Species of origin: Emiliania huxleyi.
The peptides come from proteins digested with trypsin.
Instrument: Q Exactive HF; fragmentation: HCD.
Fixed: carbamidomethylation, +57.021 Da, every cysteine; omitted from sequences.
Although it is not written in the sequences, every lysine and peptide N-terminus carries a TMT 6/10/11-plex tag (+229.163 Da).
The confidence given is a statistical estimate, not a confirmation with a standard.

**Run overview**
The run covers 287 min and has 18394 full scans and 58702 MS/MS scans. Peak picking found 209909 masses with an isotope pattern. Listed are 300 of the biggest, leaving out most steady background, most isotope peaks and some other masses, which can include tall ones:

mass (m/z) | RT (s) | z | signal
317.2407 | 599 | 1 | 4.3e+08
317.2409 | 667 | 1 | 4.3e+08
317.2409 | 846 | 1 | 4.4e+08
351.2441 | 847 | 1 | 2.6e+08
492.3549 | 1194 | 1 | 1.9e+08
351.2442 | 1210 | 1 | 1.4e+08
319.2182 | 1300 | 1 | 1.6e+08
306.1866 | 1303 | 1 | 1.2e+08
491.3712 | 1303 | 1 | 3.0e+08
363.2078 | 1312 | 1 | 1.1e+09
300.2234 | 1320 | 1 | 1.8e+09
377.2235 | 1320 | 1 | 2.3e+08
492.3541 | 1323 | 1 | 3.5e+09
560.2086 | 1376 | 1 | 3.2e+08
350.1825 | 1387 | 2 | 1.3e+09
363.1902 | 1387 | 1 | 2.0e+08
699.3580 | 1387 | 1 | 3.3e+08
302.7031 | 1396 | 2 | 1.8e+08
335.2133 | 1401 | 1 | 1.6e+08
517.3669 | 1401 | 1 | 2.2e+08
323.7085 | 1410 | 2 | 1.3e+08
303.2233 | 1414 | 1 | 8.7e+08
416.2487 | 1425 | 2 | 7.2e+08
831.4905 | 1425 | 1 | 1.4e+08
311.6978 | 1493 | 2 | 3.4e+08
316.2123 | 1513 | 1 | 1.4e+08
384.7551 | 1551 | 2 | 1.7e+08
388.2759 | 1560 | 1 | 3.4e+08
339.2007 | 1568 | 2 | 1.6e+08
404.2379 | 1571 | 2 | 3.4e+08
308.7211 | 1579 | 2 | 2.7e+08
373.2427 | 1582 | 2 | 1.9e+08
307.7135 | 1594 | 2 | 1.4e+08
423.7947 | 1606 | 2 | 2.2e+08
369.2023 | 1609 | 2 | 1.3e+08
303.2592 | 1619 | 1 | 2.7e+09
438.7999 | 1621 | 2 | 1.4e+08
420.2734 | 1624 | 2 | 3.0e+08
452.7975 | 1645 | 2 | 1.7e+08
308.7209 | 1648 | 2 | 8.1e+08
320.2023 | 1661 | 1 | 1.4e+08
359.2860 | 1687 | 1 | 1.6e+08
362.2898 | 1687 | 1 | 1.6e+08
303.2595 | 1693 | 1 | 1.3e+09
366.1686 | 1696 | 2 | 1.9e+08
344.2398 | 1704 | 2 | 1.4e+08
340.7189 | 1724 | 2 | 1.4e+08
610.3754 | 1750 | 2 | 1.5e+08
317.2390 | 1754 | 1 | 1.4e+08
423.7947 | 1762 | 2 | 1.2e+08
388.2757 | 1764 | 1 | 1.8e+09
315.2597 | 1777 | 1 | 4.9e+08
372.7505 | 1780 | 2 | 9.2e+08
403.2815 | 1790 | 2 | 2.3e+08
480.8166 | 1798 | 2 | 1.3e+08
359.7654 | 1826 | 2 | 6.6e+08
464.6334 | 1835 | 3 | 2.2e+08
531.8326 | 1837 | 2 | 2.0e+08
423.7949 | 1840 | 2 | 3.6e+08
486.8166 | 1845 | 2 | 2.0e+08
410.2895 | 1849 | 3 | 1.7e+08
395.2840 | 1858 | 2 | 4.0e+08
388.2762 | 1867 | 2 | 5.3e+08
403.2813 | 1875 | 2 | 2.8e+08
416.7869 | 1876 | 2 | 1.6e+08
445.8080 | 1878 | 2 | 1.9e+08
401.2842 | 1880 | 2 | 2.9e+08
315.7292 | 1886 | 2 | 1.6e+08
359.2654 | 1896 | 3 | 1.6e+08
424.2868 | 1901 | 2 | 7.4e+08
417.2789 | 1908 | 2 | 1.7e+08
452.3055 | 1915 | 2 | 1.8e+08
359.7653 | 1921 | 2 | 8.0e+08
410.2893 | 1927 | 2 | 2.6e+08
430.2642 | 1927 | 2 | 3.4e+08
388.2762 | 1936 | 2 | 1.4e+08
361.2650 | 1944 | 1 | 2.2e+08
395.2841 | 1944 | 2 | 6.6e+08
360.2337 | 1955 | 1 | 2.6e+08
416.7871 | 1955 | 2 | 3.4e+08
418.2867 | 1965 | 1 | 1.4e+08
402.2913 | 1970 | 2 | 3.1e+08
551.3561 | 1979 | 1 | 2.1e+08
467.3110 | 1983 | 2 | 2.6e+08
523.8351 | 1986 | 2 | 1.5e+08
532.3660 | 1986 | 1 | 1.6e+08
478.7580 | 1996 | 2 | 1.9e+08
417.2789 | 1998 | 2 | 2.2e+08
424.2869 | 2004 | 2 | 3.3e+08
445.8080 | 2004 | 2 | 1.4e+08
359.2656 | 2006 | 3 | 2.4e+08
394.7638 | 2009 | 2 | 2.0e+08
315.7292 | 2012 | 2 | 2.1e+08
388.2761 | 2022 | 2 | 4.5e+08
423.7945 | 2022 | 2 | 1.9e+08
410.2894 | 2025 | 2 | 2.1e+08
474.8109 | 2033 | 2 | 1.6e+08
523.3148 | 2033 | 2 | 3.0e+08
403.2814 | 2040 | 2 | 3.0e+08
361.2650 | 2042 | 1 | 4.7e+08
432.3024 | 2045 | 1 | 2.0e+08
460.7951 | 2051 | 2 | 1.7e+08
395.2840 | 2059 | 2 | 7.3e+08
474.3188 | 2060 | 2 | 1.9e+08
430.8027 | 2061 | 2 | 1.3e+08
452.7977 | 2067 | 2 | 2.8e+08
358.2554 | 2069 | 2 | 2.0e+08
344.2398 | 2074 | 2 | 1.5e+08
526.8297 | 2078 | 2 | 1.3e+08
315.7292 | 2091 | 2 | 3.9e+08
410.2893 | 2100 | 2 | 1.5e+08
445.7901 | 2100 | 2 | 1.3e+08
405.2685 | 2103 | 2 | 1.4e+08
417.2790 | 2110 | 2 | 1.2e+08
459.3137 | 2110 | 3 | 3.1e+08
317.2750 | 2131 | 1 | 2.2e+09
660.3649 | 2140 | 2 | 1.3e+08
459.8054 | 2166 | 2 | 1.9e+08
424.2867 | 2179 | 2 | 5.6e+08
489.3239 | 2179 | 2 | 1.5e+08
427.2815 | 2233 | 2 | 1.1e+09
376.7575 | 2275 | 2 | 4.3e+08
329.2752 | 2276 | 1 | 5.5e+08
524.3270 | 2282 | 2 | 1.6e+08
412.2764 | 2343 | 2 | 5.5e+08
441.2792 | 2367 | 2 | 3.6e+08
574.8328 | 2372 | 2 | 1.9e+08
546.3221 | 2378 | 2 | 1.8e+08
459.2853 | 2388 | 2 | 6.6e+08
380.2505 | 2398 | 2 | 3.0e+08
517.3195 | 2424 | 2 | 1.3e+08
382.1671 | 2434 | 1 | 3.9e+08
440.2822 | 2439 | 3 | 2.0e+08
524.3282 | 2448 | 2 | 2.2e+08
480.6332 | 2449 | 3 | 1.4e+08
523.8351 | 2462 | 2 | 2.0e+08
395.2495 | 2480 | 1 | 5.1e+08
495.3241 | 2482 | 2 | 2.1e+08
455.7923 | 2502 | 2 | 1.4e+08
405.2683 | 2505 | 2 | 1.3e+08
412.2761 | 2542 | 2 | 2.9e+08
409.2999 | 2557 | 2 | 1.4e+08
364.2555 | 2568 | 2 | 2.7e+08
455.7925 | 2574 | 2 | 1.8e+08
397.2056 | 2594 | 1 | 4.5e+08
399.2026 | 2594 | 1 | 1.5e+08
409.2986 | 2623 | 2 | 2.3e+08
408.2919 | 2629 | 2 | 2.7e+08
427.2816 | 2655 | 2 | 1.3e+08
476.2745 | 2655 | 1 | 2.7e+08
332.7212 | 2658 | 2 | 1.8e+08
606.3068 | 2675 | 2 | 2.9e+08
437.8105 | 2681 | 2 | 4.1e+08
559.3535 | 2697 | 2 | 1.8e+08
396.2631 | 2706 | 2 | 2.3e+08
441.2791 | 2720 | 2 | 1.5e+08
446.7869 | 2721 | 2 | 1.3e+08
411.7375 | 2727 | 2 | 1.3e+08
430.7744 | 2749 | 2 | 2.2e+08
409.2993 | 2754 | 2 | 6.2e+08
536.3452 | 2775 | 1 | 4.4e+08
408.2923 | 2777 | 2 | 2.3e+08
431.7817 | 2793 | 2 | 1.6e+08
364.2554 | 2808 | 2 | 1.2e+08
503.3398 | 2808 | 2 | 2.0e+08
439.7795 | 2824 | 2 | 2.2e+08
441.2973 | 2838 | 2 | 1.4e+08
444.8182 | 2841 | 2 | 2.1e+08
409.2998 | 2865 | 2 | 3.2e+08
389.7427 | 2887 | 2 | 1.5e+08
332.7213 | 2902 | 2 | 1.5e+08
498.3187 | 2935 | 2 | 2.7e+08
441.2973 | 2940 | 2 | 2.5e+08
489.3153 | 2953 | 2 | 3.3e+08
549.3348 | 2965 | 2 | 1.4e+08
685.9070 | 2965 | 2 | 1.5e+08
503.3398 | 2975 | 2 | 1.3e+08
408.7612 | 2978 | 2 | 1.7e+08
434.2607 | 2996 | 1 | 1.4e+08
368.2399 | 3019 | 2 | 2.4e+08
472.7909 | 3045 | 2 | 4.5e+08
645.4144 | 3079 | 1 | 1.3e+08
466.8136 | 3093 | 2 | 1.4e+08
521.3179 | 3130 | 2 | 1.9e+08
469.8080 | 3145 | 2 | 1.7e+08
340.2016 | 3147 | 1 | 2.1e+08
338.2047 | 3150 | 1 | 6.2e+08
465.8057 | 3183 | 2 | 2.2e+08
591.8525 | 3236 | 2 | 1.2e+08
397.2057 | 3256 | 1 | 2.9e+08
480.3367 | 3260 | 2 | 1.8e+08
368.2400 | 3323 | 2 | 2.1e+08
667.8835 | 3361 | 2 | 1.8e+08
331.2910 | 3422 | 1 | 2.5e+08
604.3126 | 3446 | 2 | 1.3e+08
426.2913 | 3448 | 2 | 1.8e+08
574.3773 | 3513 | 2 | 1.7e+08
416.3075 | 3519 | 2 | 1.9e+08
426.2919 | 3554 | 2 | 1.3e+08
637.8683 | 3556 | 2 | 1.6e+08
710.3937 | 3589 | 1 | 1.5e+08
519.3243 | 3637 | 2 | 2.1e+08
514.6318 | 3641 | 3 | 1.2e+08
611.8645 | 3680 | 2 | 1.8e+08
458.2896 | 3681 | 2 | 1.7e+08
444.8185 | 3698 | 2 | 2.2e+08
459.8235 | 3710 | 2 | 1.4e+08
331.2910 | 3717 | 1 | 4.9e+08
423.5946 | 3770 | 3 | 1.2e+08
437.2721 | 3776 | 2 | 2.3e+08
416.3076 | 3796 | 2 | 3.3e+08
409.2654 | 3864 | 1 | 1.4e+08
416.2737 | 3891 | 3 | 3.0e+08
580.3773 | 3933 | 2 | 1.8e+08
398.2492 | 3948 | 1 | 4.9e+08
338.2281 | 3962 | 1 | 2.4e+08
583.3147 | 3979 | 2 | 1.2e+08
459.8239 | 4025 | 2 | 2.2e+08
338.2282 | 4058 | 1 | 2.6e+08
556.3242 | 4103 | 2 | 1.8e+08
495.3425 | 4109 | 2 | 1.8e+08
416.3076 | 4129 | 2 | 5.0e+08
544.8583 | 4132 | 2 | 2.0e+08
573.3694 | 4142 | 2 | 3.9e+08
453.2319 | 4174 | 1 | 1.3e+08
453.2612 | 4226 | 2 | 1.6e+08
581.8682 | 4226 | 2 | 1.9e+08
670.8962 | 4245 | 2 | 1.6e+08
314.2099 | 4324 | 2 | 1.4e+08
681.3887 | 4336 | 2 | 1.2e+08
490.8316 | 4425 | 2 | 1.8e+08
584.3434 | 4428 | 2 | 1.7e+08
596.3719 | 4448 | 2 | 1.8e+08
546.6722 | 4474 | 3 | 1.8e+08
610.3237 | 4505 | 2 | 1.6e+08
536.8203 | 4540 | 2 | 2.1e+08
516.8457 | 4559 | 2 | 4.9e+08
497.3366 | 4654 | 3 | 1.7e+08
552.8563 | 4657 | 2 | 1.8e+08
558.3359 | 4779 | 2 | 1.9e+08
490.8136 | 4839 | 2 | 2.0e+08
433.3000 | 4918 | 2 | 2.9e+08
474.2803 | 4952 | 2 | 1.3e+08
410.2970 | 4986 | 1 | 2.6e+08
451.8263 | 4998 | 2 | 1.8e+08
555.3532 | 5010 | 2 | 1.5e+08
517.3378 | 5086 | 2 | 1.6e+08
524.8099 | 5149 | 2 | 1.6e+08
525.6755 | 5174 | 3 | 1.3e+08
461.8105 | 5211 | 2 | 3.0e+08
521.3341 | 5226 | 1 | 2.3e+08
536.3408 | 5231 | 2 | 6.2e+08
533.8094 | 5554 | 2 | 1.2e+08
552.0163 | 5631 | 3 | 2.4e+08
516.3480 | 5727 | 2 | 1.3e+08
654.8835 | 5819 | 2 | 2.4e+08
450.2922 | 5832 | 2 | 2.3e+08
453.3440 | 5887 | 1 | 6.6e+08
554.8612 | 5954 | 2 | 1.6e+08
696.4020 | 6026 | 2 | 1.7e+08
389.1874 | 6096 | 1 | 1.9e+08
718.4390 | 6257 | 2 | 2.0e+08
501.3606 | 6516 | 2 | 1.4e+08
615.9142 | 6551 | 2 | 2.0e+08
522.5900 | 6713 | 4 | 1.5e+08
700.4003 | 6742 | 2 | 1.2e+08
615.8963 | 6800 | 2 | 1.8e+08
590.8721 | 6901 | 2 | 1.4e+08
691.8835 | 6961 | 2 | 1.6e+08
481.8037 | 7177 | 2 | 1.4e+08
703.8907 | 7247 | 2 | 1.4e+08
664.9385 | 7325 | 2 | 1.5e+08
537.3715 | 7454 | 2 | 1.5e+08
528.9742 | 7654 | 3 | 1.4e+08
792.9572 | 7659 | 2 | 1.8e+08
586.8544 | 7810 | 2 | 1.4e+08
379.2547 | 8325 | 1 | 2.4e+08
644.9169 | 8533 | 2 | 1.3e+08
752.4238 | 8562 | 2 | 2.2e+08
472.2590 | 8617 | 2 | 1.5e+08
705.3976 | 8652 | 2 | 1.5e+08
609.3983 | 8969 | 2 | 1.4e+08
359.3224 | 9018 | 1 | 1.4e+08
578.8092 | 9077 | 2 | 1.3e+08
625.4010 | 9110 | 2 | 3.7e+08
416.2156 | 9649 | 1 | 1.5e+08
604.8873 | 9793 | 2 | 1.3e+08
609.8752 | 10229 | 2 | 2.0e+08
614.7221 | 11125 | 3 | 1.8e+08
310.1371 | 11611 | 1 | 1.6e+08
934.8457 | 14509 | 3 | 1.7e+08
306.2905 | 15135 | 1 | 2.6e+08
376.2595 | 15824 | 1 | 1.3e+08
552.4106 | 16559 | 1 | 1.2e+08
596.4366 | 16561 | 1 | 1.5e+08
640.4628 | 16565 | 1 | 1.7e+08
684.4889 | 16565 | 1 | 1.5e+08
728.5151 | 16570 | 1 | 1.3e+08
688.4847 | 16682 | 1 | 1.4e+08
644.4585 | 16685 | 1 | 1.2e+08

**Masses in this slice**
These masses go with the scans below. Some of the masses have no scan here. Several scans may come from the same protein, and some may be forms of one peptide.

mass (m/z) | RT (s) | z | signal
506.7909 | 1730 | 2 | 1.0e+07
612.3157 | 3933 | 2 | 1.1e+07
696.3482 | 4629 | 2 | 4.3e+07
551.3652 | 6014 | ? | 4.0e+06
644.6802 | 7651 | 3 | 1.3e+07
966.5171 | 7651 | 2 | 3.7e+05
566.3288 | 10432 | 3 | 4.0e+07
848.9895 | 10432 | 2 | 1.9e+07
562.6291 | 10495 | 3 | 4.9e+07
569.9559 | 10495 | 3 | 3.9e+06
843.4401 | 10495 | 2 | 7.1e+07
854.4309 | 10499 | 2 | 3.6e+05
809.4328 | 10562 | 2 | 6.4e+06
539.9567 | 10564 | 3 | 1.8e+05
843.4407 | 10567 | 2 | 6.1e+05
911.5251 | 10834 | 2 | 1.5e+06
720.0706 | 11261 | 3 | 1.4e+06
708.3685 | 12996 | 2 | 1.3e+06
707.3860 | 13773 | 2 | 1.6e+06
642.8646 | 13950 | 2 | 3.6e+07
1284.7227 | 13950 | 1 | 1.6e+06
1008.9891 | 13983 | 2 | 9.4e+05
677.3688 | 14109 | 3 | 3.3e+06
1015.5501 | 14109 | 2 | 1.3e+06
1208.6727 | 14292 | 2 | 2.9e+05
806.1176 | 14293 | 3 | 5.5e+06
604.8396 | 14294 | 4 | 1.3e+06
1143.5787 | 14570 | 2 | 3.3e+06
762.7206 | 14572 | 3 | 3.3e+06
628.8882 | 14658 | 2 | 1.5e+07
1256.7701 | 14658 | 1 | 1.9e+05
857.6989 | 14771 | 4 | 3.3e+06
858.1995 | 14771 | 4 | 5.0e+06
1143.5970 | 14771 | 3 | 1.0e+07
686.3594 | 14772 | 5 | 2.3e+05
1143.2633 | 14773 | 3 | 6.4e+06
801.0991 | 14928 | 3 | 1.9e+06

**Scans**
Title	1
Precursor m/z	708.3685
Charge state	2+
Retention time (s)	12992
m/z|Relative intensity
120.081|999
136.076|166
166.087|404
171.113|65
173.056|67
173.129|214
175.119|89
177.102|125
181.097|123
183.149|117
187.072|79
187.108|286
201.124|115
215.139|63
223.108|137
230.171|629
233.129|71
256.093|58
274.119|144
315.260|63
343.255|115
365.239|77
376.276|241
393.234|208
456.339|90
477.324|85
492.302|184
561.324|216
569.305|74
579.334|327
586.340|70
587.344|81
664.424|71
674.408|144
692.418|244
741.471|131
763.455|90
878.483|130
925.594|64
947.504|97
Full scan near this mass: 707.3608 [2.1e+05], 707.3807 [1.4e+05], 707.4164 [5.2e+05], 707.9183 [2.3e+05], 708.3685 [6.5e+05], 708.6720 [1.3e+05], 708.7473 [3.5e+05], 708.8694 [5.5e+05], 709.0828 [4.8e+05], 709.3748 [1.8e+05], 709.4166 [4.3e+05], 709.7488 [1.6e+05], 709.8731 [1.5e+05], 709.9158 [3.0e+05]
Marked peaks: y1 (166.087), y2 (223.108), b1 (393.234), b2 (492.302), b3 (579.334), b4 (692.418), b5 (763.455), b6 (878.483), b3-H2O (561.324), b4-H2O (674.408), b7-H2O (947.504), a1 (365.239), a4 (664.424), internal DG (173.056), internal SL-CO (173.129), internal AD (187.072), internal VS (187.108), internal SL (201.124), imm. F (120.081), imm. Y (136.076), whole tag (230.171)
Candidate: YVSLADSIDGF [99%]
Source protein: ATP synthase subunit beta, chloroplastic (atpB, Q4G3C8)

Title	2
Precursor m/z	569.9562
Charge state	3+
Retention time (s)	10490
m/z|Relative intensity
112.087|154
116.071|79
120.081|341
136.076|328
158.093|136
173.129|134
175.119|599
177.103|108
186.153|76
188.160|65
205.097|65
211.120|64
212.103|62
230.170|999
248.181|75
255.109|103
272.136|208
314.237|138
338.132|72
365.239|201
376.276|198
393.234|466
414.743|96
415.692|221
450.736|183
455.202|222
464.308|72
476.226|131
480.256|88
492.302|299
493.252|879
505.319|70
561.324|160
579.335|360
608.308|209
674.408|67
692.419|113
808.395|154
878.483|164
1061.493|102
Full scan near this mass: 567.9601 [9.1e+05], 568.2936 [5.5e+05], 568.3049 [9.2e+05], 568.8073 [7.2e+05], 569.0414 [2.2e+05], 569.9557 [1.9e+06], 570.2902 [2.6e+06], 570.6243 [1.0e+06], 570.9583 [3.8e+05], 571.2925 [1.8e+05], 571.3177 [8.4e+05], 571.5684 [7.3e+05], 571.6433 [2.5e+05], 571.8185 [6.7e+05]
Relative to scan 1, this peptide measures about 292.12 Da heavier. Shared peaks include that scan's b1, b2, b3 and b4.
Marked peaks: y1 (175.119), y4 (493.252), y7 (808.395), b1 (393.234), b2 (492.302), b3 (579.335), b4 (692.419), y1-NH3 (158.093), y2-NH3 (272.136), y4-NH3 (476.226), b3-H2O (561.324), b4-H2O (674.408), a1 (365.239), a2 (464.308), internal GF-CO (177.103), internal GF (205.097), internal D[+21.9819]SI (338.132), imm. R-NH3 (112.087), imm. F (120.081), imm. Y (136.076), whole tag (230.170)
Candidate: YVSLADSIDGFNR plus a sodium ion in place of a proton (+21.982 Da), site not determined [90%]
Source protein: ATP synthase subunit beta, chloroplastic (atpB, Q4G3C8)

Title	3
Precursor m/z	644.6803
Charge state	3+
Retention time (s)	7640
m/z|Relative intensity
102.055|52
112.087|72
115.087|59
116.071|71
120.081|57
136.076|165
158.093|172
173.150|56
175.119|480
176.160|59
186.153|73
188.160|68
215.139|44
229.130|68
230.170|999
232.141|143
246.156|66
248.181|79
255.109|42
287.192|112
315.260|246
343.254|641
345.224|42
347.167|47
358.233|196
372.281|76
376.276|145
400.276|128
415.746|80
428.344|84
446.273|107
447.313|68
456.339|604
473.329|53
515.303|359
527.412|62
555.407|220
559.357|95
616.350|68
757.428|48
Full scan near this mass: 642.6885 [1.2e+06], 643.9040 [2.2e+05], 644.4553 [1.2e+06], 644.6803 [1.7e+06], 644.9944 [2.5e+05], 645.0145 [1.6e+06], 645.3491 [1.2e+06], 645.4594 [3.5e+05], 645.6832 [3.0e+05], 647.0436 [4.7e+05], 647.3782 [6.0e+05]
Marked peaks: y1 (175.119), y2 (246.156), y3 (345.224), y4 (446.273), y5 (559.357), y6^2 (358.233), y7^2 (415.746), b1 (287.192), b2 (400.276), b3 (515.303), b5 (757.428), y1-NH3 (158.093), y2-NH3 (229.130), a2 (372.281), imm. E (102.055), imm. R-NH3 (112.087), whole tag (230.170)
Candidate: GLDELSEEDRLTVAR [99%]
Source protein: ATP synthase subunit beta, chloroplastic (atpB, Q4G3C8)

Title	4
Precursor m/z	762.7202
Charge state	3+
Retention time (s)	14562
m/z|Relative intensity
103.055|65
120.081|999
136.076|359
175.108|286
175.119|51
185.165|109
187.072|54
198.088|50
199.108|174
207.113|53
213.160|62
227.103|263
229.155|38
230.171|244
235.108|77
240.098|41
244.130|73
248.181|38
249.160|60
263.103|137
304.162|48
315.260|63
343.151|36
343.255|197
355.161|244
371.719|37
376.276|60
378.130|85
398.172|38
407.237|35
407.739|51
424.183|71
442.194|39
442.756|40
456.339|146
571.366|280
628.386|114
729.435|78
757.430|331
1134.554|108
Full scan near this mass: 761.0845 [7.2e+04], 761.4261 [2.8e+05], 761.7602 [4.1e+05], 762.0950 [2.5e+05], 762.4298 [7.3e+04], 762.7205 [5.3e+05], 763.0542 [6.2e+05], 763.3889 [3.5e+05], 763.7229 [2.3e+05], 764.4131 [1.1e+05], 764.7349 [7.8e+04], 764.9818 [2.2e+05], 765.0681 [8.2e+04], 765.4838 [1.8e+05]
Marked peaks: y2 (175.108), b1 (343.255), b2 (456.339), b3 (571.366), b4 (628.386), b5 (757.430), b8 (1134.554), a1 (315.260), a5 (729.435), internal LV-CO (185.165), internal GE (187.072), internal PE-CO (199.108), internal SF-CO (207.113), internal LV (213.160), internal PE (227.103), internal SF (235.108), internal FD (263.103), internal PEQ (355.161), internal FDD (378.130), internal SFY (398.172), internal PEQS (442.194), imm. F (120.081), imm. Y (136.076), whole tag (230.171)
Candidate: LLDGEFDDLPEQSFYLVG [90%]
Source protein: ATP synthase subunit beta, chloroplastic (atpB, Q4G3C8)

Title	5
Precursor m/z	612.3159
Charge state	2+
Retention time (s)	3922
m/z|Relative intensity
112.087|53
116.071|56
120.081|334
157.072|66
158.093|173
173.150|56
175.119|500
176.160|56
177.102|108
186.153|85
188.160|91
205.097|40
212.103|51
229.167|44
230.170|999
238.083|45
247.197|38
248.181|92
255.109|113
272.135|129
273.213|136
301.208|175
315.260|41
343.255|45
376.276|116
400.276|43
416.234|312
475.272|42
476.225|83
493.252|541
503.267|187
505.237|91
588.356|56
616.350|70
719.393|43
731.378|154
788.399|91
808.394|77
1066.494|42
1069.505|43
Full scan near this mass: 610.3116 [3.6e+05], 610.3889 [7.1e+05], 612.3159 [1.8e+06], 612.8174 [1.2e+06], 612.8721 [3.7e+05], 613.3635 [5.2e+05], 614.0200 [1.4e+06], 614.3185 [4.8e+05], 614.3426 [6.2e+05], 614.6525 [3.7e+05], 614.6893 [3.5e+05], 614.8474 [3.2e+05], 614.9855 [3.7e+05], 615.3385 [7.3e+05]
Compared with scan 2, this peptide measures about 484.23 Da lighter. Shared peaks include that scan's y1, y4 and y7.
Marked peaks: y1 (175.119), y4 (493.252), y7 (808.394), b1 (301.208), b2 (416.234), b3 (503.267), b4 (616.350), b5 (731.378), b6 (788.399), y1-NH3 (158.093), y2-NH3 (272.135), y4-NH3 (476.225), a1 (273.213), a3 (475.272), a4 (588.356), internal GF-CO (177.102), internal GF (205.097), imm. R-NH3 (112.087), imm. F (120.081), whole tag (230.170)
Candidate: ADSIDGFNR [99%]
Source protein: ATP synthase subunit beta, chloroplastic (atpB, Q4G3C8)

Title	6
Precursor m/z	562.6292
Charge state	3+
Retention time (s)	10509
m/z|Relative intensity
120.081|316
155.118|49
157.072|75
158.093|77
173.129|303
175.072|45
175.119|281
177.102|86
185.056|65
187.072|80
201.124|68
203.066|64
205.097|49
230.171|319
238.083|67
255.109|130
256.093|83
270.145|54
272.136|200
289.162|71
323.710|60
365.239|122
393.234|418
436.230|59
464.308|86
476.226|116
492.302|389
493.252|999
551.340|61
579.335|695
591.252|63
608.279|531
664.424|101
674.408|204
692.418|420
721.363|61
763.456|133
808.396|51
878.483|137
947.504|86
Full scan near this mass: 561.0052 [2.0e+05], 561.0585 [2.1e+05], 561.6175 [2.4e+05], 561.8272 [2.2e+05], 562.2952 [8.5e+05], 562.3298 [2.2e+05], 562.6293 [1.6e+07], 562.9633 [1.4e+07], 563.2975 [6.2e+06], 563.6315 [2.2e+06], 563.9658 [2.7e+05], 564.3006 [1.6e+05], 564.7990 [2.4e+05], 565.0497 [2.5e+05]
Compared with scan 2, this peptide measures about 21.98 Da lighter. Shared peaks include scan 2's b1, b2, b3, b4, y1, y4 and y7.
Marked peaks: y1 (175.119), y2 (289.162), y3 (436.230), y4 (493.252), y5 (608.279), y6 (721.363), y7 (808.396), b1 (393.234), b2 (492.302), b3 (579.335), b4 (692.418), b5 (763.456), b6 (878.483), y1-NH3 (158.093), y2-NH3 (272.136), y4-NH3 (476.226), y5-NH3 (591.252), b4-H2O (674.408), b7-H2O (947.504), a1 (365.239), a2 (464.308), a3 (551.340), a4 (664.424), internal SL-CO (173.129), internal DS-CO (175.072), internal GF-CO (177.102), internal DS-H2O (185.056), internal AD (187.072), internal SL (201.124), internal DS (203.066), internal GF (205.097), imm. F (120.081), whole tag (230.171)
Candidate: YVSLADSIDGFNR [99%]
Source protein: ATP synthase subunit beta, chloroplastic (atpB, Q4G3C8)

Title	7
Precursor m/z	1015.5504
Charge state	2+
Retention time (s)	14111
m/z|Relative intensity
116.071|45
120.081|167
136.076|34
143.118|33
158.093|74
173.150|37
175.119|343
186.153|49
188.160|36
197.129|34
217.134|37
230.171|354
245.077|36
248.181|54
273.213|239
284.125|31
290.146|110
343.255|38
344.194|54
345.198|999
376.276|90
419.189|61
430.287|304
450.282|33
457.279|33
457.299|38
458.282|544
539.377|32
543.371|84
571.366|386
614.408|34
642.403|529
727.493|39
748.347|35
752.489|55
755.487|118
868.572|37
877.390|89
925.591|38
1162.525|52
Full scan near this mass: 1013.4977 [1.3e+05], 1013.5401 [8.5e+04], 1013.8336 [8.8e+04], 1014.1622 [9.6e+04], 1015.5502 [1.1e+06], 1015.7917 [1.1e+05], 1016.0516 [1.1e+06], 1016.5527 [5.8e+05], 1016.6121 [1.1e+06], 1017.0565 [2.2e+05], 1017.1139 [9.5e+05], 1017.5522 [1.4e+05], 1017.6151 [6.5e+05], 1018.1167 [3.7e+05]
Marked peaks: y1 (175.119), y2 (290.146), y3 (419.189), y6 (748.347), y7 (877.390), y10 (1162.525), b1 (345.198), b2 (458.282), b3 (571.366), b4 (642.403), b5 (755.487), b6 (868.572), b7 (925.591), y1-NH3 (158.093), a2 (430.287), a3 (543.371), a4 (614.408), a5 (727.493), internal DE (245.077), whole tag (230.171)
Candidate: DIIAILGLDELSEEDR [99%]
Source protein: ATP synthase subunit beta, chloroplastic (atpB, Q4G3C8)

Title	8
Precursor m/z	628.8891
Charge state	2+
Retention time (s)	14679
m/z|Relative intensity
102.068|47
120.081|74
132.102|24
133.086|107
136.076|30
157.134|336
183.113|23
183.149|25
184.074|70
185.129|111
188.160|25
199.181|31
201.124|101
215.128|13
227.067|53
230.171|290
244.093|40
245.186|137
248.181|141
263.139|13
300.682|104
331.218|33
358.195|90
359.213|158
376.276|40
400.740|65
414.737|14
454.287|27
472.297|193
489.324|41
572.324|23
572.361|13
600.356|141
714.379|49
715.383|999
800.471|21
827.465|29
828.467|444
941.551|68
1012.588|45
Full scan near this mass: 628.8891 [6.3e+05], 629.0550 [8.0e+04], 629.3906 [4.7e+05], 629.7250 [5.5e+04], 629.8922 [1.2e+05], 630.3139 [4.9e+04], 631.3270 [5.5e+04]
Marked peaks: y1 (132.102), y2 (245.186), b1 (359.213), b2 (472.297), b3 (600.356), b4 (715.383), b5 (828.467), b6 (941.551), b7 (1012.588), b2-H2O (454.287), a1 (331.218), a3 (572.361), a5 (800.471), internal IA-CO (157.134), internal IA (185.129), internal QD (244.093), whole tag (230.171)
Candidate: ELQDIIAIL [99%]
Source protein: ATP synthase subunit beta, chloroplastic (atpB, Q4G3C8)

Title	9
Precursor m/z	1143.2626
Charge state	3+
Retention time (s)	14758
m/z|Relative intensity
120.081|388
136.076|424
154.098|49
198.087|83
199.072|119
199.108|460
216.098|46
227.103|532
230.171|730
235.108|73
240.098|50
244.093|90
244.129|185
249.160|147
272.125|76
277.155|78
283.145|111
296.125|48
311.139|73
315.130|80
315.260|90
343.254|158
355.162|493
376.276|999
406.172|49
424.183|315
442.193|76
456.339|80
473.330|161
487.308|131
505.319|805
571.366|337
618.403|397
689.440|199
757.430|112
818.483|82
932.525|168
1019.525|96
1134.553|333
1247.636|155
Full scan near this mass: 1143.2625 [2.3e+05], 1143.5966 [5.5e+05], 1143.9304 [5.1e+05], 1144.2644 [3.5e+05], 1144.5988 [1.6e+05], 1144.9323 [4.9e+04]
Compared with scan 4, the neutral mass is about 1141.63 Da heavier. Shared peaks include that scan's b1, b2, b3, b5 and b8.
Marked peaks: y1 (376.276), y2 (505.319), y3 (618.403), y4 (689.440), y5 (818.483), y6 (932.525), b1 (343.254), b2 (456.339), b3 (571.366), b5 (757.430), b7 (1019.525), b8 (1134.553), b9 (1247.636), y2-H2O (487.308), a1 (315.260), internal QS-H2O (198.087), internal PE-CO (199.108), internal QS (216.098), internal PE (227.103), internal SF (235.108), internal NE (244.093), internal YL-CO (249.160), internal VGD (272.125), internal YL (277.155), internal FY-CO (283.145), internal FY (311.139), internal NEA (315.130), internal PEQ (355.162), internal PEQS (442.193), imm. F (120.081), imm. Y (136.076), whole tag (230.171)
Candidate: LLDGEFDDLPEQSFYLVGDINEAIEK [99%]
Source protein: ATP synthase subunit beta, chloroplastic (atpB, Q4G3C8)

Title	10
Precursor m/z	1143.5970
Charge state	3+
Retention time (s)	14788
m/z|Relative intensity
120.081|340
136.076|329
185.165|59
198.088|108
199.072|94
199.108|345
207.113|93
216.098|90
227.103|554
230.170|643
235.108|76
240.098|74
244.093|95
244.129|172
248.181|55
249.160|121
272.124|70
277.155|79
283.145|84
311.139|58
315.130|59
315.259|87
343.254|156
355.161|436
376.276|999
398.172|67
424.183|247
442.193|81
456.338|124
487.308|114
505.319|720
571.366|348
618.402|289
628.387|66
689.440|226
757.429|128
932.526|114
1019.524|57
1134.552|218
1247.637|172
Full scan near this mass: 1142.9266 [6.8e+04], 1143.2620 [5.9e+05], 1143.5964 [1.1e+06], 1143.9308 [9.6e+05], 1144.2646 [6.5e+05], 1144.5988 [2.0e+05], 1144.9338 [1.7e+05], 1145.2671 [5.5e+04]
Marked peaks: y1 (376.276), y2 (505.319), y3 (618.402), y4 (689.440), y6 (932.526), b1 (343.254), b2 (456.338), b3 (571.366), b4 (628.387), b5 (757.429), b7 (1019.524), b8 (1134.552), b9 (1247.637), y2-H2O (487.308), a1 (315.259), internal QS-H2O (198.088), internal PE-CO (199.108), internal SF-CO (207.113), internal QS (216.098), internal PE (227.103), internal SF (235.108), internal NE (244.093), internal YL-CO (249.160), internal VGD (272.124), internal YL (277.155), internal FY-CO (283.145), internal FY (311.139), internal NEA (315.130), internal PEQ (355.161), internal SFY (398.172), internal PEQS (442.193), imm. F (120.081), imm. Y (136.076), whole tag (230.170)
Candidate: LLDGEFDDLPEQSFYLVGDINEAIEK isolated at M+1 [99%]
Source protein: ATP synthase subunit beta, chloroplastic (atpB, Q4G3C8)

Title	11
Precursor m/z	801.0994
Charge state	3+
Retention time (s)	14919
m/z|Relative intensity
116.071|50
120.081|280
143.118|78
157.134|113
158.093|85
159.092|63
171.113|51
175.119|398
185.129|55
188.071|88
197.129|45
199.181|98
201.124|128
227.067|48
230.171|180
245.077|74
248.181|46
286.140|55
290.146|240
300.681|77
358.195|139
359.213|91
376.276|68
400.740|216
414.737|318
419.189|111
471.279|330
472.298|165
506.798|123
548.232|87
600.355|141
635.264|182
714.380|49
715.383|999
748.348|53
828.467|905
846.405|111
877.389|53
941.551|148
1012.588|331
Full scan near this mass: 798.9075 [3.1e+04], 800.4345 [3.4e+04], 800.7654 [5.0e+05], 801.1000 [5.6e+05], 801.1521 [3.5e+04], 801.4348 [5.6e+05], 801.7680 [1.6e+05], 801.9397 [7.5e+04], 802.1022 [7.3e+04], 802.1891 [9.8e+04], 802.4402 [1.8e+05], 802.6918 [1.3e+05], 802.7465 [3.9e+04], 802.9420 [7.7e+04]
Marked peaks: y1 (175.119), y2 (290.146), y3 (419.189), y4 (548.232), y5 (635.264), y6 (748.348), y7 (877.389), b1 (359.213), b2 (472.298), b3 (600.355), b4 (715.383), b5 (828.467), b6 (941.551), b7 (1012.588), y1-NH3 (158.093), internal LG-CO (143.118), internal IA-CO (157.134), internal LG (171.113), internal IA (185.129), internal LS (201.124), internal DE-H2O (227.067), internal DE (245.077), internal GLD (286.140), whole tag (230.171)
Candidate: ELQDIIAILGLDELSEEDR isolated at M+1 [99%]
Source protein: ATP synthase subunit beta, chloroplastic (atpB, Q4G3C8)

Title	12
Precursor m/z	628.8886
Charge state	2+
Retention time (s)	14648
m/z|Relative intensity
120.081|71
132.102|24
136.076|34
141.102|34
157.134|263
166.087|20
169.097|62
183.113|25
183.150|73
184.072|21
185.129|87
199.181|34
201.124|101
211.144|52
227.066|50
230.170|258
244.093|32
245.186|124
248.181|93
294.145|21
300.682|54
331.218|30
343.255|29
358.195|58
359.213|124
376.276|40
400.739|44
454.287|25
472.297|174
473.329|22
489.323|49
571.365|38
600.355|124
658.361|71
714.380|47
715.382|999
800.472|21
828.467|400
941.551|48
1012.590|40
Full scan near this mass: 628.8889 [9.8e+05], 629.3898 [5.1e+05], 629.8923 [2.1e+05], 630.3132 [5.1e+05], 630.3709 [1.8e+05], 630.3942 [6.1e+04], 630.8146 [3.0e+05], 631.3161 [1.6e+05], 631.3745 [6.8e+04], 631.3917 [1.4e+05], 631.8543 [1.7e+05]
Same precursor as scan 8. Recurring here: scan 8's b2, b3, b4, b5, b6, b7, y1 and y2.
Marked peaks: y1 (132.102), y2 (245.186), b1 (359.213), b2 (472.297), b3 (600.355), b4 (715.382), b5 (828.467), b6 (941.551), b7 (1012.590), b2-H2O (454.287), a1 (331.218), a5 (800.472), internal IA-CO (157.134), internal IA (185.129), internal QD (244.093), whole tag (230.170)
Candidate: ELQDIIAIL [99%]
Source protein: ATP synthase subunit beta, chloroplastic (atpB, Q4G3C8)

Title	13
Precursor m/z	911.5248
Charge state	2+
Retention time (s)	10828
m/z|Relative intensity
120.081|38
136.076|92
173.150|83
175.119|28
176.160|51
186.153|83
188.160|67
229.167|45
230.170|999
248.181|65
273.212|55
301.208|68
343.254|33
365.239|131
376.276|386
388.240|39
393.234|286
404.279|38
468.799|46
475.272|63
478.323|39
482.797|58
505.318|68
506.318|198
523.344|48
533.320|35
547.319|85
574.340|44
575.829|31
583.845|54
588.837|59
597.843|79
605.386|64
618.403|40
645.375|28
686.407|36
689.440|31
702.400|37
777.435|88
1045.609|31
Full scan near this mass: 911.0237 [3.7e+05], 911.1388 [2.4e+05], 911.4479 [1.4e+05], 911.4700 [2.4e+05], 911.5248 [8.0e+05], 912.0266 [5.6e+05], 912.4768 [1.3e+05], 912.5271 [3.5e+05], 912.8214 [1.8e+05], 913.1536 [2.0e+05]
Compared with scan 9, this peptide measures about 1605.73 Da lighter. Recurring here: scan 9's y1, y2, y3 and y4.
Marked peaks: y1 (376.276), y2 (505.318), y3 (618.403), y4 (689.440), y7 (1045.609), b1 (393.234), b2 (506.318), b3 (605.386), b5 (777.435), a1 (365.239), a2 (478.323), imm. Y (136.076), whole tag (230.170)
Candidate: YLVGDINEAIEK [99%]
Source protein: ATP synthase subunit beta, chloroplastic (atpB, Q4G3C8)

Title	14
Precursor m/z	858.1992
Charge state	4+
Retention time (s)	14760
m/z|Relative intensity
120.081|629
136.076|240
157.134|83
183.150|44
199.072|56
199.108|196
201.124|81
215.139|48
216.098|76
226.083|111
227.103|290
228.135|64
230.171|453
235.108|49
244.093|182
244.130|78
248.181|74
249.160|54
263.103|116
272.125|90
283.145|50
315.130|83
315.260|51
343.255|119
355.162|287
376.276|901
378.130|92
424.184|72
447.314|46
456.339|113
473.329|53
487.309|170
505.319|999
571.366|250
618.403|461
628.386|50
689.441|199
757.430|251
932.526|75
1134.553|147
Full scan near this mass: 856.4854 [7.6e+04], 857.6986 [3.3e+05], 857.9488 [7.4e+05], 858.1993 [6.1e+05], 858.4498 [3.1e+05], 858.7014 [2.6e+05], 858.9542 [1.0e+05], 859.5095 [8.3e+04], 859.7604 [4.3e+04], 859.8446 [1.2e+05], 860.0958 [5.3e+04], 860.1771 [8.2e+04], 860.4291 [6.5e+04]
Marked peaks: y1 (376.276), y2 (505.319), y3 (618.403), y4 (689.441), y6 (932.526), b1 (343.255), b2 (456.339), b3 (571.366), b4 (628.386), b5 (757.430), b8 (1134.553), y2-H2O (487.309), a1 (315.260), internal PE-CO (199.108), internal QS (216.098), internal NE-H2O (226.083), internal PE (227.103), internal IN (228.135), internal SF (235.108), internal NE (244.093), internal FD (263.103), internal VGD (272.125), internal NEA (315.130), internal PEQ (355.162), internal FDD (378.130), imm. F (120.081), imm. Y (136.076), whole tag (230.171)
Candidate: LLDGEFDDLPEQSFYLVGDINEAIEK isolated at M+2 [90%]
Source protein: ATP synthase subunit beta, chloroplastic (atpB, Q4G3C8)

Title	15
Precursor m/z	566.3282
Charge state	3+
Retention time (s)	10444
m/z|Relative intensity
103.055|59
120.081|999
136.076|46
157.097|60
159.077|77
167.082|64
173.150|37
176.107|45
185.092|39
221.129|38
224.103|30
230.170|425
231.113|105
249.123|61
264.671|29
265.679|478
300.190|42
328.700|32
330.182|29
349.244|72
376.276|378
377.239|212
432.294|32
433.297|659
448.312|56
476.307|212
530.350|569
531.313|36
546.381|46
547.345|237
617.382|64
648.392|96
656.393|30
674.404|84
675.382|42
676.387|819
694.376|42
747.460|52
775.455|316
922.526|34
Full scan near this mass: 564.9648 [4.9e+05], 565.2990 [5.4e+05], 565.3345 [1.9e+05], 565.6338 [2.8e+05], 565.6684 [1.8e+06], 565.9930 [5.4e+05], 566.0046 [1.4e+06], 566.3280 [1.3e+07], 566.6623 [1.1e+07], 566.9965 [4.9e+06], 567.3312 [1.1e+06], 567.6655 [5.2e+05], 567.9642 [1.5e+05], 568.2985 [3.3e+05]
Marked peaks: y1 (376.276), y2 (433.297), y3 (530.350), y3^2 (265.679), y4 (617.382), y5 (674.404), b1 (377.239), b2 (476.307), b3 (547.345), b4 (676.387), b5 (775.455), b6 (922.526), y4-H2O^2 (300.190), y5-H2O (656.393), y5-H2O^2 (328.700), a1 (349.244), a2 (448.312), a4 (648.392), a5 (747.460), internal SP-CO (157.097), internal TG (159.077), internal SP-H2O (167.082), internal SP (185.092), internal FT-CO (221.129), internal FT-H2O (231.113), internal FT (249.123), imm. F (120.081), whole tag (230.170)
Candidate: FVAEVFTGSPGK [99%]
Source protein: ATP synthase subunit beta, chloroplastic (atpB, Q4G3C8)

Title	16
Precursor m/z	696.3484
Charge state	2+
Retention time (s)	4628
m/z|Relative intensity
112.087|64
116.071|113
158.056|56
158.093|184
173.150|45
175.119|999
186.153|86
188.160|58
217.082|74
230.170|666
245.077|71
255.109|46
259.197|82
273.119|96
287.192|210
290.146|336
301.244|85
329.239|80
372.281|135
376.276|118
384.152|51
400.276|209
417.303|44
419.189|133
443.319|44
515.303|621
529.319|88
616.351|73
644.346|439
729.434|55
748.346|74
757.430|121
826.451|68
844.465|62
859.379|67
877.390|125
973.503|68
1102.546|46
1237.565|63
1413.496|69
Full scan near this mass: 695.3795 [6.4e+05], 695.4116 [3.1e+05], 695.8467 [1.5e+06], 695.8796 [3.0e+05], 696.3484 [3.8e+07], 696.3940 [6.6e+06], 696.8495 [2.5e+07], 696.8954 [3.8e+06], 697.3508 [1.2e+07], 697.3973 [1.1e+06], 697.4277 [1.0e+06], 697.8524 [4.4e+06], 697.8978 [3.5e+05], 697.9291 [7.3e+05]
Compared with scan 3, the neutral mass is about 540.34 Da lighter. Shared peaks include that scan's b1, b2, b3, b5 and y1.
Marked peaks: y1 (175.119), y2 (290.146), y3 (419.189), y6 (748.346), y7 (877.390), b1 (287.192), b2 (400.276), b3 (515.303), b4 (644.346), b5 (757.430), b6 (844.465), b7 (973.503), b8 (1102.546), y1-NH3 (158.093), y2-NH3 (273.119), y7-H2O (859.379), b6-H2O (826.451), a1 (259.197), a2 (372.281), a4 (616.351), a5 (729.434), internal SE (217.082), internal DE (245.077), imm. R-NH3 (112.087), whole tag (230.170)
Candidate: GLDELSEEDR [99%]
Source protein: ATP synthase subunit beta, chloroplastic (atpB, Q4G3C8)

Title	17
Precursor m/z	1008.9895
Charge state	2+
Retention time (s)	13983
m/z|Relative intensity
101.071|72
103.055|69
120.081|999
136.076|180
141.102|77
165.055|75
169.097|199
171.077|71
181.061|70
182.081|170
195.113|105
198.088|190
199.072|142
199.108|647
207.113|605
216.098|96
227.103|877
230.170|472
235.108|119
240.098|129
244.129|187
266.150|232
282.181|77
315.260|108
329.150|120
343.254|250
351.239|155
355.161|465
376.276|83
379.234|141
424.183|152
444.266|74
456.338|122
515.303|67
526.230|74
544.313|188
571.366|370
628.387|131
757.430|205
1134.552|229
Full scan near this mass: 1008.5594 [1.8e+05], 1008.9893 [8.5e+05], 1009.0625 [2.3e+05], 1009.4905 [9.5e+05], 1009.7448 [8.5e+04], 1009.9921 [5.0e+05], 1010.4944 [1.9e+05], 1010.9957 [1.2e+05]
Against scan 4, the neutral mass is about 269.17 Da lighter. The peaks in common include scan 4's b1, b2, b3, b4, b5 and b8.
Marked peaks: y1 (182.081), y2 (329.150), b1 (343.254), b2 (456.338), b3 (571.366), b4 (628.387), b5 (757.430), b8 (1134.552), y4-H2O (526.230), a1 (315.260), internal PEQ (355.161), imm. Q (101.071), imm. F (120.081), imm. Y (136.076), whole tag (230.170)
Candidate: LLDGEFDDLPEQSFY [99%]
Source protein: ATP synthase subunit beta, chloroplastic (atpB, Q4G3C8)

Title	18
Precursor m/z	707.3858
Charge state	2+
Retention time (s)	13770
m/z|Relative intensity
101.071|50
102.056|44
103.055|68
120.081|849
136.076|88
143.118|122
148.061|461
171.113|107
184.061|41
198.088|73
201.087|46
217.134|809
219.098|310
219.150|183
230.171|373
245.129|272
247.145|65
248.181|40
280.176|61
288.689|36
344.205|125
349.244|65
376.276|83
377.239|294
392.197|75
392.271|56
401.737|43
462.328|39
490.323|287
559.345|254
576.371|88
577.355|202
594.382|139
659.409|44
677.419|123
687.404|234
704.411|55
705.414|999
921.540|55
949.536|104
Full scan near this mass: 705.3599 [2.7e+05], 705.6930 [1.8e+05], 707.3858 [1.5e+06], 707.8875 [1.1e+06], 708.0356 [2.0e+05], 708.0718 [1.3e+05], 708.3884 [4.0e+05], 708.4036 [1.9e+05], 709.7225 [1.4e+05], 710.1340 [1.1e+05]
Marked peaks: y1 (148.061), y2 (219.098), b1 (377.239), b2 (490.323), b3 (577.355), b4 (705.414), b6 (949.536), y2-H2O (201.087), b3-H2O (559.345), b4-H2O (687.404), a1 (349.244), a2 (462.328), a4 (677.419), a6 (921.540), internal VA-CO (143.118), internal VA (171.113), internal PF-CO (217.134), internal FV-CO (219.150), internal PF (245.129), internal FV (247.145), internal PFF (392.197), imm. Q (101.071), imm. E (102.056), imm. F (120.081), whole tag (230.171)
Candidate: FLSQPFFVAE [99%]
Source protein: ATP synthase subunit beta, chloroplastic (atpB, Q4G3C8)

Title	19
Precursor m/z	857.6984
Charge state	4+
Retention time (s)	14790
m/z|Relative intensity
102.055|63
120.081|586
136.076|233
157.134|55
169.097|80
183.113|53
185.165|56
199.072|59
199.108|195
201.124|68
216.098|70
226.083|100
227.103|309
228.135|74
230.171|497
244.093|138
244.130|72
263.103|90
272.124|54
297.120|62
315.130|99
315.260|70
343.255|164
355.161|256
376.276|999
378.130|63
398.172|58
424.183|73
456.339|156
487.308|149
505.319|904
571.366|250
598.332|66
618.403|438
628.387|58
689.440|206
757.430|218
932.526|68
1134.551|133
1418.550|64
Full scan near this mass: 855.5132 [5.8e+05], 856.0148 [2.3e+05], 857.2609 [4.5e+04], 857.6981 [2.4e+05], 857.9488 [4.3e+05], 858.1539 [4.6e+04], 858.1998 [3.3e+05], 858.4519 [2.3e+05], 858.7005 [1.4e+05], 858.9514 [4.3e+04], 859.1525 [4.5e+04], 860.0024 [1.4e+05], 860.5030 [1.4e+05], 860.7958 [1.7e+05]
The same neutral mass as scan 9, in a different charge state. Shared peaks include that scan's b3, b5, b8, y1, y2, y3, y4 and y6.
Marked peaks: y1 (376.276), y2 (505.319), y3 (618.403), y4 (689.440), y6 (932.526), b1 (343.255), b2 (456.339), b3 (571.366), b4 (628.387), b5 (757.430), b8 (1134.551), y2-H2O (487.308), a1 (315.260), internal PE-CO (199.108), internal QS (216.098), internal NE-H2O (226.083), internal PE (227.103), internal IN (228.135), internal NE (244.093), internal FD (263.103), internal VGD (272.124), internal NEA-H2O (297.120), internal NEA (315.130), internal PEQ (355.161), internal FDD (378.130), internal SFY (398.172), imm. E (102.055), imm. F (120.081), imm. Y (136.076), whole tag (230.171)
Candidate: LLDGEFDDLPEQSFYLVGDINEAIEK [90%]
Source protein: ATP synthase subunit beta, chloroplastic (atpB, Q4G3C8)

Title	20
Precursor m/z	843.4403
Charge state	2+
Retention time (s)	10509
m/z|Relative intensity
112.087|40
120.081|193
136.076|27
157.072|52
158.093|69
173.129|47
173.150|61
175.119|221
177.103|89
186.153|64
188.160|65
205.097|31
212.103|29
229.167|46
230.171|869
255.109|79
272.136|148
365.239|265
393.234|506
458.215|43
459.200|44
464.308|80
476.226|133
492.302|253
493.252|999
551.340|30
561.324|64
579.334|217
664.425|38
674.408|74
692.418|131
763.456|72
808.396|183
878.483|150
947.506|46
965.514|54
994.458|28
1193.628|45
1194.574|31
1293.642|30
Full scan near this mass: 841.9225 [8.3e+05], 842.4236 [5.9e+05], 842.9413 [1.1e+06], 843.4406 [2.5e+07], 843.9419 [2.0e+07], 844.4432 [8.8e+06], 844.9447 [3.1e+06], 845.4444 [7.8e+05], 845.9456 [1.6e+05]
The same neutral mass as scan 6, in a different charge state and at about the same time. Recurring here: scan 6's b2, b3, b4, b5, b6, y1, y4 and y7.
Marked peaks: y1 (175.119), y4 (493.252), y7 (808.396), y9 (994.458), y11 (1194.574), y12 (1293.642), b1 (393.234), b2 (492.302), b3 (579.334), b4 (692.418), b5 (763.456), b6 (878.483), b7 (965.514), b9 (1193.628), y1-NH3 (158.093), y2-NH3 (272.136), y4-NH3 (476.226), b3-H2O (561.324), b4-H2O (674.408), b7-H2O (947.506), a1 (365.239), a2 (464.308), a3 (551.340), a4 (664.425), internal GF-CO (177.103), internal GF (205.097), imm. R-NH3 (112.087), imm. F (120.081), imm. Y (136.076), whole tag (230.171)
Candidate: YVSLADSIDGFNR [99%]
Source protein: ATP synthase subunit beta, chloroplastic (atpB, Q4G3C8)

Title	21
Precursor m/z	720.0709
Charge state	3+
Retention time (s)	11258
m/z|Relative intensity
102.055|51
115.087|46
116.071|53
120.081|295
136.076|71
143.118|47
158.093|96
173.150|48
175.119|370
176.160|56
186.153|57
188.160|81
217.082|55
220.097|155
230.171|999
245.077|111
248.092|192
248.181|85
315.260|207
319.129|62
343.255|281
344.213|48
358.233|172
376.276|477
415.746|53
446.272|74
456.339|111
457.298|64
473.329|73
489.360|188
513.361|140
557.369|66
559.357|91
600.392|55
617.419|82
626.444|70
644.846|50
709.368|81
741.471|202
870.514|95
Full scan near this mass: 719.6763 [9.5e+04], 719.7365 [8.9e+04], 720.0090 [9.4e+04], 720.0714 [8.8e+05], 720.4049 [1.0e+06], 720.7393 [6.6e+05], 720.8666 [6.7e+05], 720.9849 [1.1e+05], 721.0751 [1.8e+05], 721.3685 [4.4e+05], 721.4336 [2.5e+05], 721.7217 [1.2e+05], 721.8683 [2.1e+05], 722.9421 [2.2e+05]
Relative to scan 3, the neutral mass is about 226.17 Da heavier. Shared peaks include scan 3's y1, y4, y5, y6^2 and y7^2. Moved by the same mass: scan 3's b1 to 513.361 (b3 here), b2 to 626.444 (b4 here), b3 to 741.471 (b5 here).
Marked peaks: y1 (175.119), y4 (446.272), y5 (559.357), y6^2 (358.233), y7^2 (415.746), y11^2 (644.846), y12^2 (709.368), b1 (343.255), b2 (456.339), b3 (513.361), b4 (626.444), b5 (741.471), b6 (870.514), y1-NH3 (158.093), a1 (315.260), imm. E (102.055), whole tag (230.171)
Candidate: ILGLDELSEEDRLTVAR [99%]
Source protein: ATP synthase subunit beta, chloroplastic (atpB, Q4G3C8)

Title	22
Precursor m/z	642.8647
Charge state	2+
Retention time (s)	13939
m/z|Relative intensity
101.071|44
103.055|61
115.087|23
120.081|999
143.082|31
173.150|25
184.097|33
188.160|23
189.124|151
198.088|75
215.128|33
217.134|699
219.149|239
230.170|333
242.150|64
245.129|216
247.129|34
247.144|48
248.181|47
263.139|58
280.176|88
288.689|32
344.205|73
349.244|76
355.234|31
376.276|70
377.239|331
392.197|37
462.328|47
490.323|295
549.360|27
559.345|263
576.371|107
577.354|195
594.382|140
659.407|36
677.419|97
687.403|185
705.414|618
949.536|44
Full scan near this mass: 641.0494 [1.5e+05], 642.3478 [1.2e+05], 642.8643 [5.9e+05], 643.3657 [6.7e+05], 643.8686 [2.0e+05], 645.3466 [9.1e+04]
Compared with scan 18, the neutral mass is about 129.04 Da lighter. The peaks in common include scan 18's b1, b2, b3, b4 and b6.
Marked peaks: y2 (189.124), b1 (377.239), b2 (490.323), b3 (577.354), b4 (705.414), b6 (949.536), b3-H2O (559.345), b4-H2O (687.403), a1 (349.244), a2 (462.328), a3 (549.360), a4 (677.419), internal PF-CO (217.134), internal FV-CO (219.149), internal PF (245.129), internal FV (247.144), internal PFF (392.197), imm. Q (101.071), imm. F (120.081), whole tag (230.170)
Candidate: FLSQPFFVA [99%]
Source protein: ATP synthase subunit beta, chloroplastic (atpB, Q4G3C8)

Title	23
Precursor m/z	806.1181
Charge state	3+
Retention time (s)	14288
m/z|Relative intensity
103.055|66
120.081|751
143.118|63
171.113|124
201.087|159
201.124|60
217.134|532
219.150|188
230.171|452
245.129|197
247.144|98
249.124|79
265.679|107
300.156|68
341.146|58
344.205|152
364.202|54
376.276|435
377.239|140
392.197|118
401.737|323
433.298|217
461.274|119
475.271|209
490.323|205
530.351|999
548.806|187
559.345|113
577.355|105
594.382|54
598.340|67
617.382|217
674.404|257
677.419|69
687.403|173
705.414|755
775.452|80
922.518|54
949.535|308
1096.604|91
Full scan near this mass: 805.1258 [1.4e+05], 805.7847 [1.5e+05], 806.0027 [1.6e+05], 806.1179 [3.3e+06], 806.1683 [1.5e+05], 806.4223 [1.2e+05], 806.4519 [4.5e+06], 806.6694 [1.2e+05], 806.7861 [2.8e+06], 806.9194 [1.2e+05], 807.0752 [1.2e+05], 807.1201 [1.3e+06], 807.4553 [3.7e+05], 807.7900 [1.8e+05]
Compared with scan 15, this peptide measures about 719.37 Da heavier. Shared peaks include that scan's b1, y1, y2, y3, y3^2, y4 and y5.
Marked peaks: y1 (376.276), y2 (433.298), y3 (530.351), y3^2 (265.679), y4 (617.382), y5 (674.404), y6 (775.452), y7 (922.518), b1 (377.239), b2 (490.323), b3 (577.355), b4 (705.414), b6 (949.535), b7 (1096.604), b3-H2O (559.345), b4-H2O (687.403), a4 (677.419), internal VA-CO (143.118), internal VA (171.113), internal AE (201.087), internal LS (201.124), internal PF-CO (217.134), internal FV-CO (219.150), internal PF (245.129), internal FV (247.144), internal FT (249.124), internal VAE (300.156), internal PFF (392.197), imm. F (120.081), whole tag (230.171)
Candidate: FLSQPFFVAEVFTGSPGK [99%]
Source protein: ATP synthase subunit beta, chloroplastic (atpB, Q4G3C8)

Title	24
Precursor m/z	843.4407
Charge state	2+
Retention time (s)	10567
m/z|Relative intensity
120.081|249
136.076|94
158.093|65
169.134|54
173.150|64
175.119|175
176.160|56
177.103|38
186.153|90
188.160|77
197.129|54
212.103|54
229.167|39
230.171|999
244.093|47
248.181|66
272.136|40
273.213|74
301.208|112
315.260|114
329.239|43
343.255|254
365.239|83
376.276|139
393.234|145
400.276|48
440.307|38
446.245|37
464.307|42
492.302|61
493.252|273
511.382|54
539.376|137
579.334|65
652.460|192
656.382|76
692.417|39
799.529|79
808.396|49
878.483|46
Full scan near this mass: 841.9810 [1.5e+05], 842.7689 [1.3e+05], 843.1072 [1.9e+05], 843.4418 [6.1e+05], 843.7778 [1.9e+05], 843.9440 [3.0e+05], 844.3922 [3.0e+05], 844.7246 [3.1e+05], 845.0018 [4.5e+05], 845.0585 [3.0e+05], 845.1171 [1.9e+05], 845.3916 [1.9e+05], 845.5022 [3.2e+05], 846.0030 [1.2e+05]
The same precursor as scan 20. Recurring here: that scan's b1, b2, b3, b4, b6, y1, y4 and y7.
Marked peaks: y1 (175.119), y4 (493.252), y7 (808.396), b1 (393.234), b2 (492.302), b3 (579.334), b4 (692.417), b6 (878.483), y1-NH3 (158.093), y2-NH3 (272.136), a1 (365.239), a2 (464.307), imm. F (120.081), imm. Y (136.076), whole tag (230.171)
Candidate: YVSLADSIDGFNR [99%]
Source protein: ATP synthase subunit beta, chloroplastic (atpB, Q4G3C8)

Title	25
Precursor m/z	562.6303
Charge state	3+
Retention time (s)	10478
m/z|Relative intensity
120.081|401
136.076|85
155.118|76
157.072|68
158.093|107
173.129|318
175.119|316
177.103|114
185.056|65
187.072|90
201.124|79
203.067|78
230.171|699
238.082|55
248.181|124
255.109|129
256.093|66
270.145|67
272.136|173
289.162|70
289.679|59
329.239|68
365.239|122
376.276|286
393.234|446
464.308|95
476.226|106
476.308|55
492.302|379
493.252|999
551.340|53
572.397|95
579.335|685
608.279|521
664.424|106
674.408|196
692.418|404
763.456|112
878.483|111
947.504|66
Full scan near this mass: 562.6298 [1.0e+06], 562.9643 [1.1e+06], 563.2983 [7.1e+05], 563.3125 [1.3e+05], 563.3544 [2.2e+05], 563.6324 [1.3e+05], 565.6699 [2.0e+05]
The same neutral mass as scan 24, at another charge. Recurring here: scan 24's b1, b2, b3, b4, b6, y1 and y4.
Marked peaks: y1 (175.119), y2 (289.162), y4 (493.252), y5 (608.279), b1 (393.234), b2 (492.302), b3 (579.335), b4 (692.418), b5 (763.456), b6 (878.483), y1-NH3 (158.093), y2-NH3 (272.136), y4-NH3 (476.226), b4-H2O (674.408), b7-H2O (947.504), a1 (365.239), a2 (464.308), a3 (551.340), a4 (664.424), internal SL-CO (173.129), internal DS-H2O (185.056), internal AD (187.072), internal SL (201.124), internal DS (203.067), imm. F (120.081), imm. Y (136.076), whole tag (230.171)
Candidate: YVSLADSIDGFNR [99%]
Source protein: ATP synthase subunit beta, chloroplastic (atpB, Q4G3C8)

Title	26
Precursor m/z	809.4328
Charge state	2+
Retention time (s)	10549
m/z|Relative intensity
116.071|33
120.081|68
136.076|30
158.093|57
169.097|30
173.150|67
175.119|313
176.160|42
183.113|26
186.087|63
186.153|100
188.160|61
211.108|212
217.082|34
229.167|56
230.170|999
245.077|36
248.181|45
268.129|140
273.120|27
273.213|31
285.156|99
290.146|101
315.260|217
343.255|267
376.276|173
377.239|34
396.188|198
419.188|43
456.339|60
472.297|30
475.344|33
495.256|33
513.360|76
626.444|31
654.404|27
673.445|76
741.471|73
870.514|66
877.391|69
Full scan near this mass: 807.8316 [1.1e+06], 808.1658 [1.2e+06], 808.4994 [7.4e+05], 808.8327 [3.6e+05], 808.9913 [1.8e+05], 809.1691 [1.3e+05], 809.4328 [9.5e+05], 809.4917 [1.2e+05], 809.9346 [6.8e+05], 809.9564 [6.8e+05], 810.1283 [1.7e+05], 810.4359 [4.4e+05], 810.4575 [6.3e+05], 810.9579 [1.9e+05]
Compared with scan 16, this peptide measures about 226.17 Da heavier. Recurring here: scan 16's y1, y2, y3 and y7. Shifted by that mass: scan 16's b1 to 513.360 (b3 here), b2 to 626.444 (b4 here), b3 to 741.471 (b5 here), b4 to 870.514 (b6 here).
Marked peaks: y1 (175.119), y2 (290.146), y3 (419.188), y7 (877.391), b1 (343.255), b2 (456.339), b3 (513.360), b4 (626.444), b5 (741.471), b6 (870.514), y1-NH3 (158.093), y2-NH3 (273.120), a1 (315.260), whole tag (230.170)
Candidate: ILGLDELSEEDR [99%]
Source protein: ATP synthase subunit beta, chloroplastic (atpB, Q4G3C8)

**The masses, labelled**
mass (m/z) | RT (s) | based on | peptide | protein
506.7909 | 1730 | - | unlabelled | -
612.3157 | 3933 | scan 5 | ADSIDGFNR | atpB
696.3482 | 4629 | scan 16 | GLDELSEEDR | atpB
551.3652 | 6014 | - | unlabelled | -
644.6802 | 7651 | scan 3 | GLDELSEEDRLTVAR | atpB
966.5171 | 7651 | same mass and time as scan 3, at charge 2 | GLDELSEEDRLTVAR | atpB
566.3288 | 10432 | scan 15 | FVAEVFTGSPGK | atpB
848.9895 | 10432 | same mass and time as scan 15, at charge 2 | FVAEVFTGSPGK | atpB
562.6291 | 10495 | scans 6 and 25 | YVSLADSIDGFNR | atpB
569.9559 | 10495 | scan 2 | YVSLADSIDGFNR and a sodium ion in place of a proton (+21.982 Da), position not fixed by the fragments | atpB
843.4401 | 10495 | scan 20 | YVSLADSIDGFNR | atpB
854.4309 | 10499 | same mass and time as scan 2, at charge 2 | YVSLADSIDGFNR with a sodium ion in place of a proton (+21.982 Da) (unlocalised) | atpB
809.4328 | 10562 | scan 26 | ILGLDELSEEDR | atpB
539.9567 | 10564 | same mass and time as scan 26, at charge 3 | ILGLDELSEEDR | atpB
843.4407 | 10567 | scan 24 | YVSLADSIDGFNR | atpB
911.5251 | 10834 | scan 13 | YLVGDINEAIEK | atpB
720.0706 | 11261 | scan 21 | ILGLDELSEEDRLTVAR | atpB
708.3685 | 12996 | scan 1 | YVSLADSIDGF | atpB
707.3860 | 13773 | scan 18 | FLSQPFFVAE | atpB
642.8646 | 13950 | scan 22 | FLSQPFFVA | atpB
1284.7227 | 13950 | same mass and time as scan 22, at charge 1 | FLSQPFFVA | atpB
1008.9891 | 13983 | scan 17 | LLDGEFDDLPEQSFY | atpB
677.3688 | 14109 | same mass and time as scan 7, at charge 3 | DIIAILGLDELSEEDR | atpB
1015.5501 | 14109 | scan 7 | DIIAILGLDELSEEDR | atpB
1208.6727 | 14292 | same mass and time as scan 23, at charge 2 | FLSQPFFVAEVFTGSPGK | atpB
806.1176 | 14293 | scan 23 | FLSQPFFVAEVFTGSPGK | atpB
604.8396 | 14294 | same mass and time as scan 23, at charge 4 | FLSQPFFVAEVFTGSPGK | atpB
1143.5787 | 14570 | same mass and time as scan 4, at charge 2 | LLDGEFDDLPEQSFYLVG | atpB
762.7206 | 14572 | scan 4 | LLDGEFDDLPEQSFYLVG | atpB
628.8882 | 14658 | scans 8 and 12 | ELQDIIAIL | atpB
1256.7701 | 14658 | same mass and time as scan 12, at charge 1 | ELQDIIAIL | atpB
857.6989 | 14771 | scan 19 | LLDGEFDDLPEQSFYLVGDINEAIEK | atpB
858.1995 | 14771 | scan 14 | LLDGEFDDLPEQSFYLVGDINEAIEK isolated at M+2 | atpB
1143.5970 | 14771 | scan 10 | LLDGEFDDLPEQSFYLVGDINEAIEK isolated at M+1 | atpB
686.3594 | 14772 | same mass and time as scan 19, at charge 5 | LLDGEFDDLPEQSFYLVGDINEAIEK | atpB
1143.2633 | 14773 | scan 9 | LLDGEFDDLPEQSFYLVGDINEAIEK | atpB
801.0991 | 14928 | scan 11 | ELQDIIAILGLDELSEEDR isolated at M+1 | atpB

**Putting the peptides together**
- Scans 1, 2, 3, 4, 5, 6, 7, 8, 9, 10, 11, 12, 13, 14, 15, 16, 17, 18, 19, 20, 21, 22, 23, 24, 25 and 26: 18 peptides of ATP synthase subunit beta, chloroplastic (atpB, Q4G3C8). These scans cover residues 383-406 and 413-469 of its 476 residues.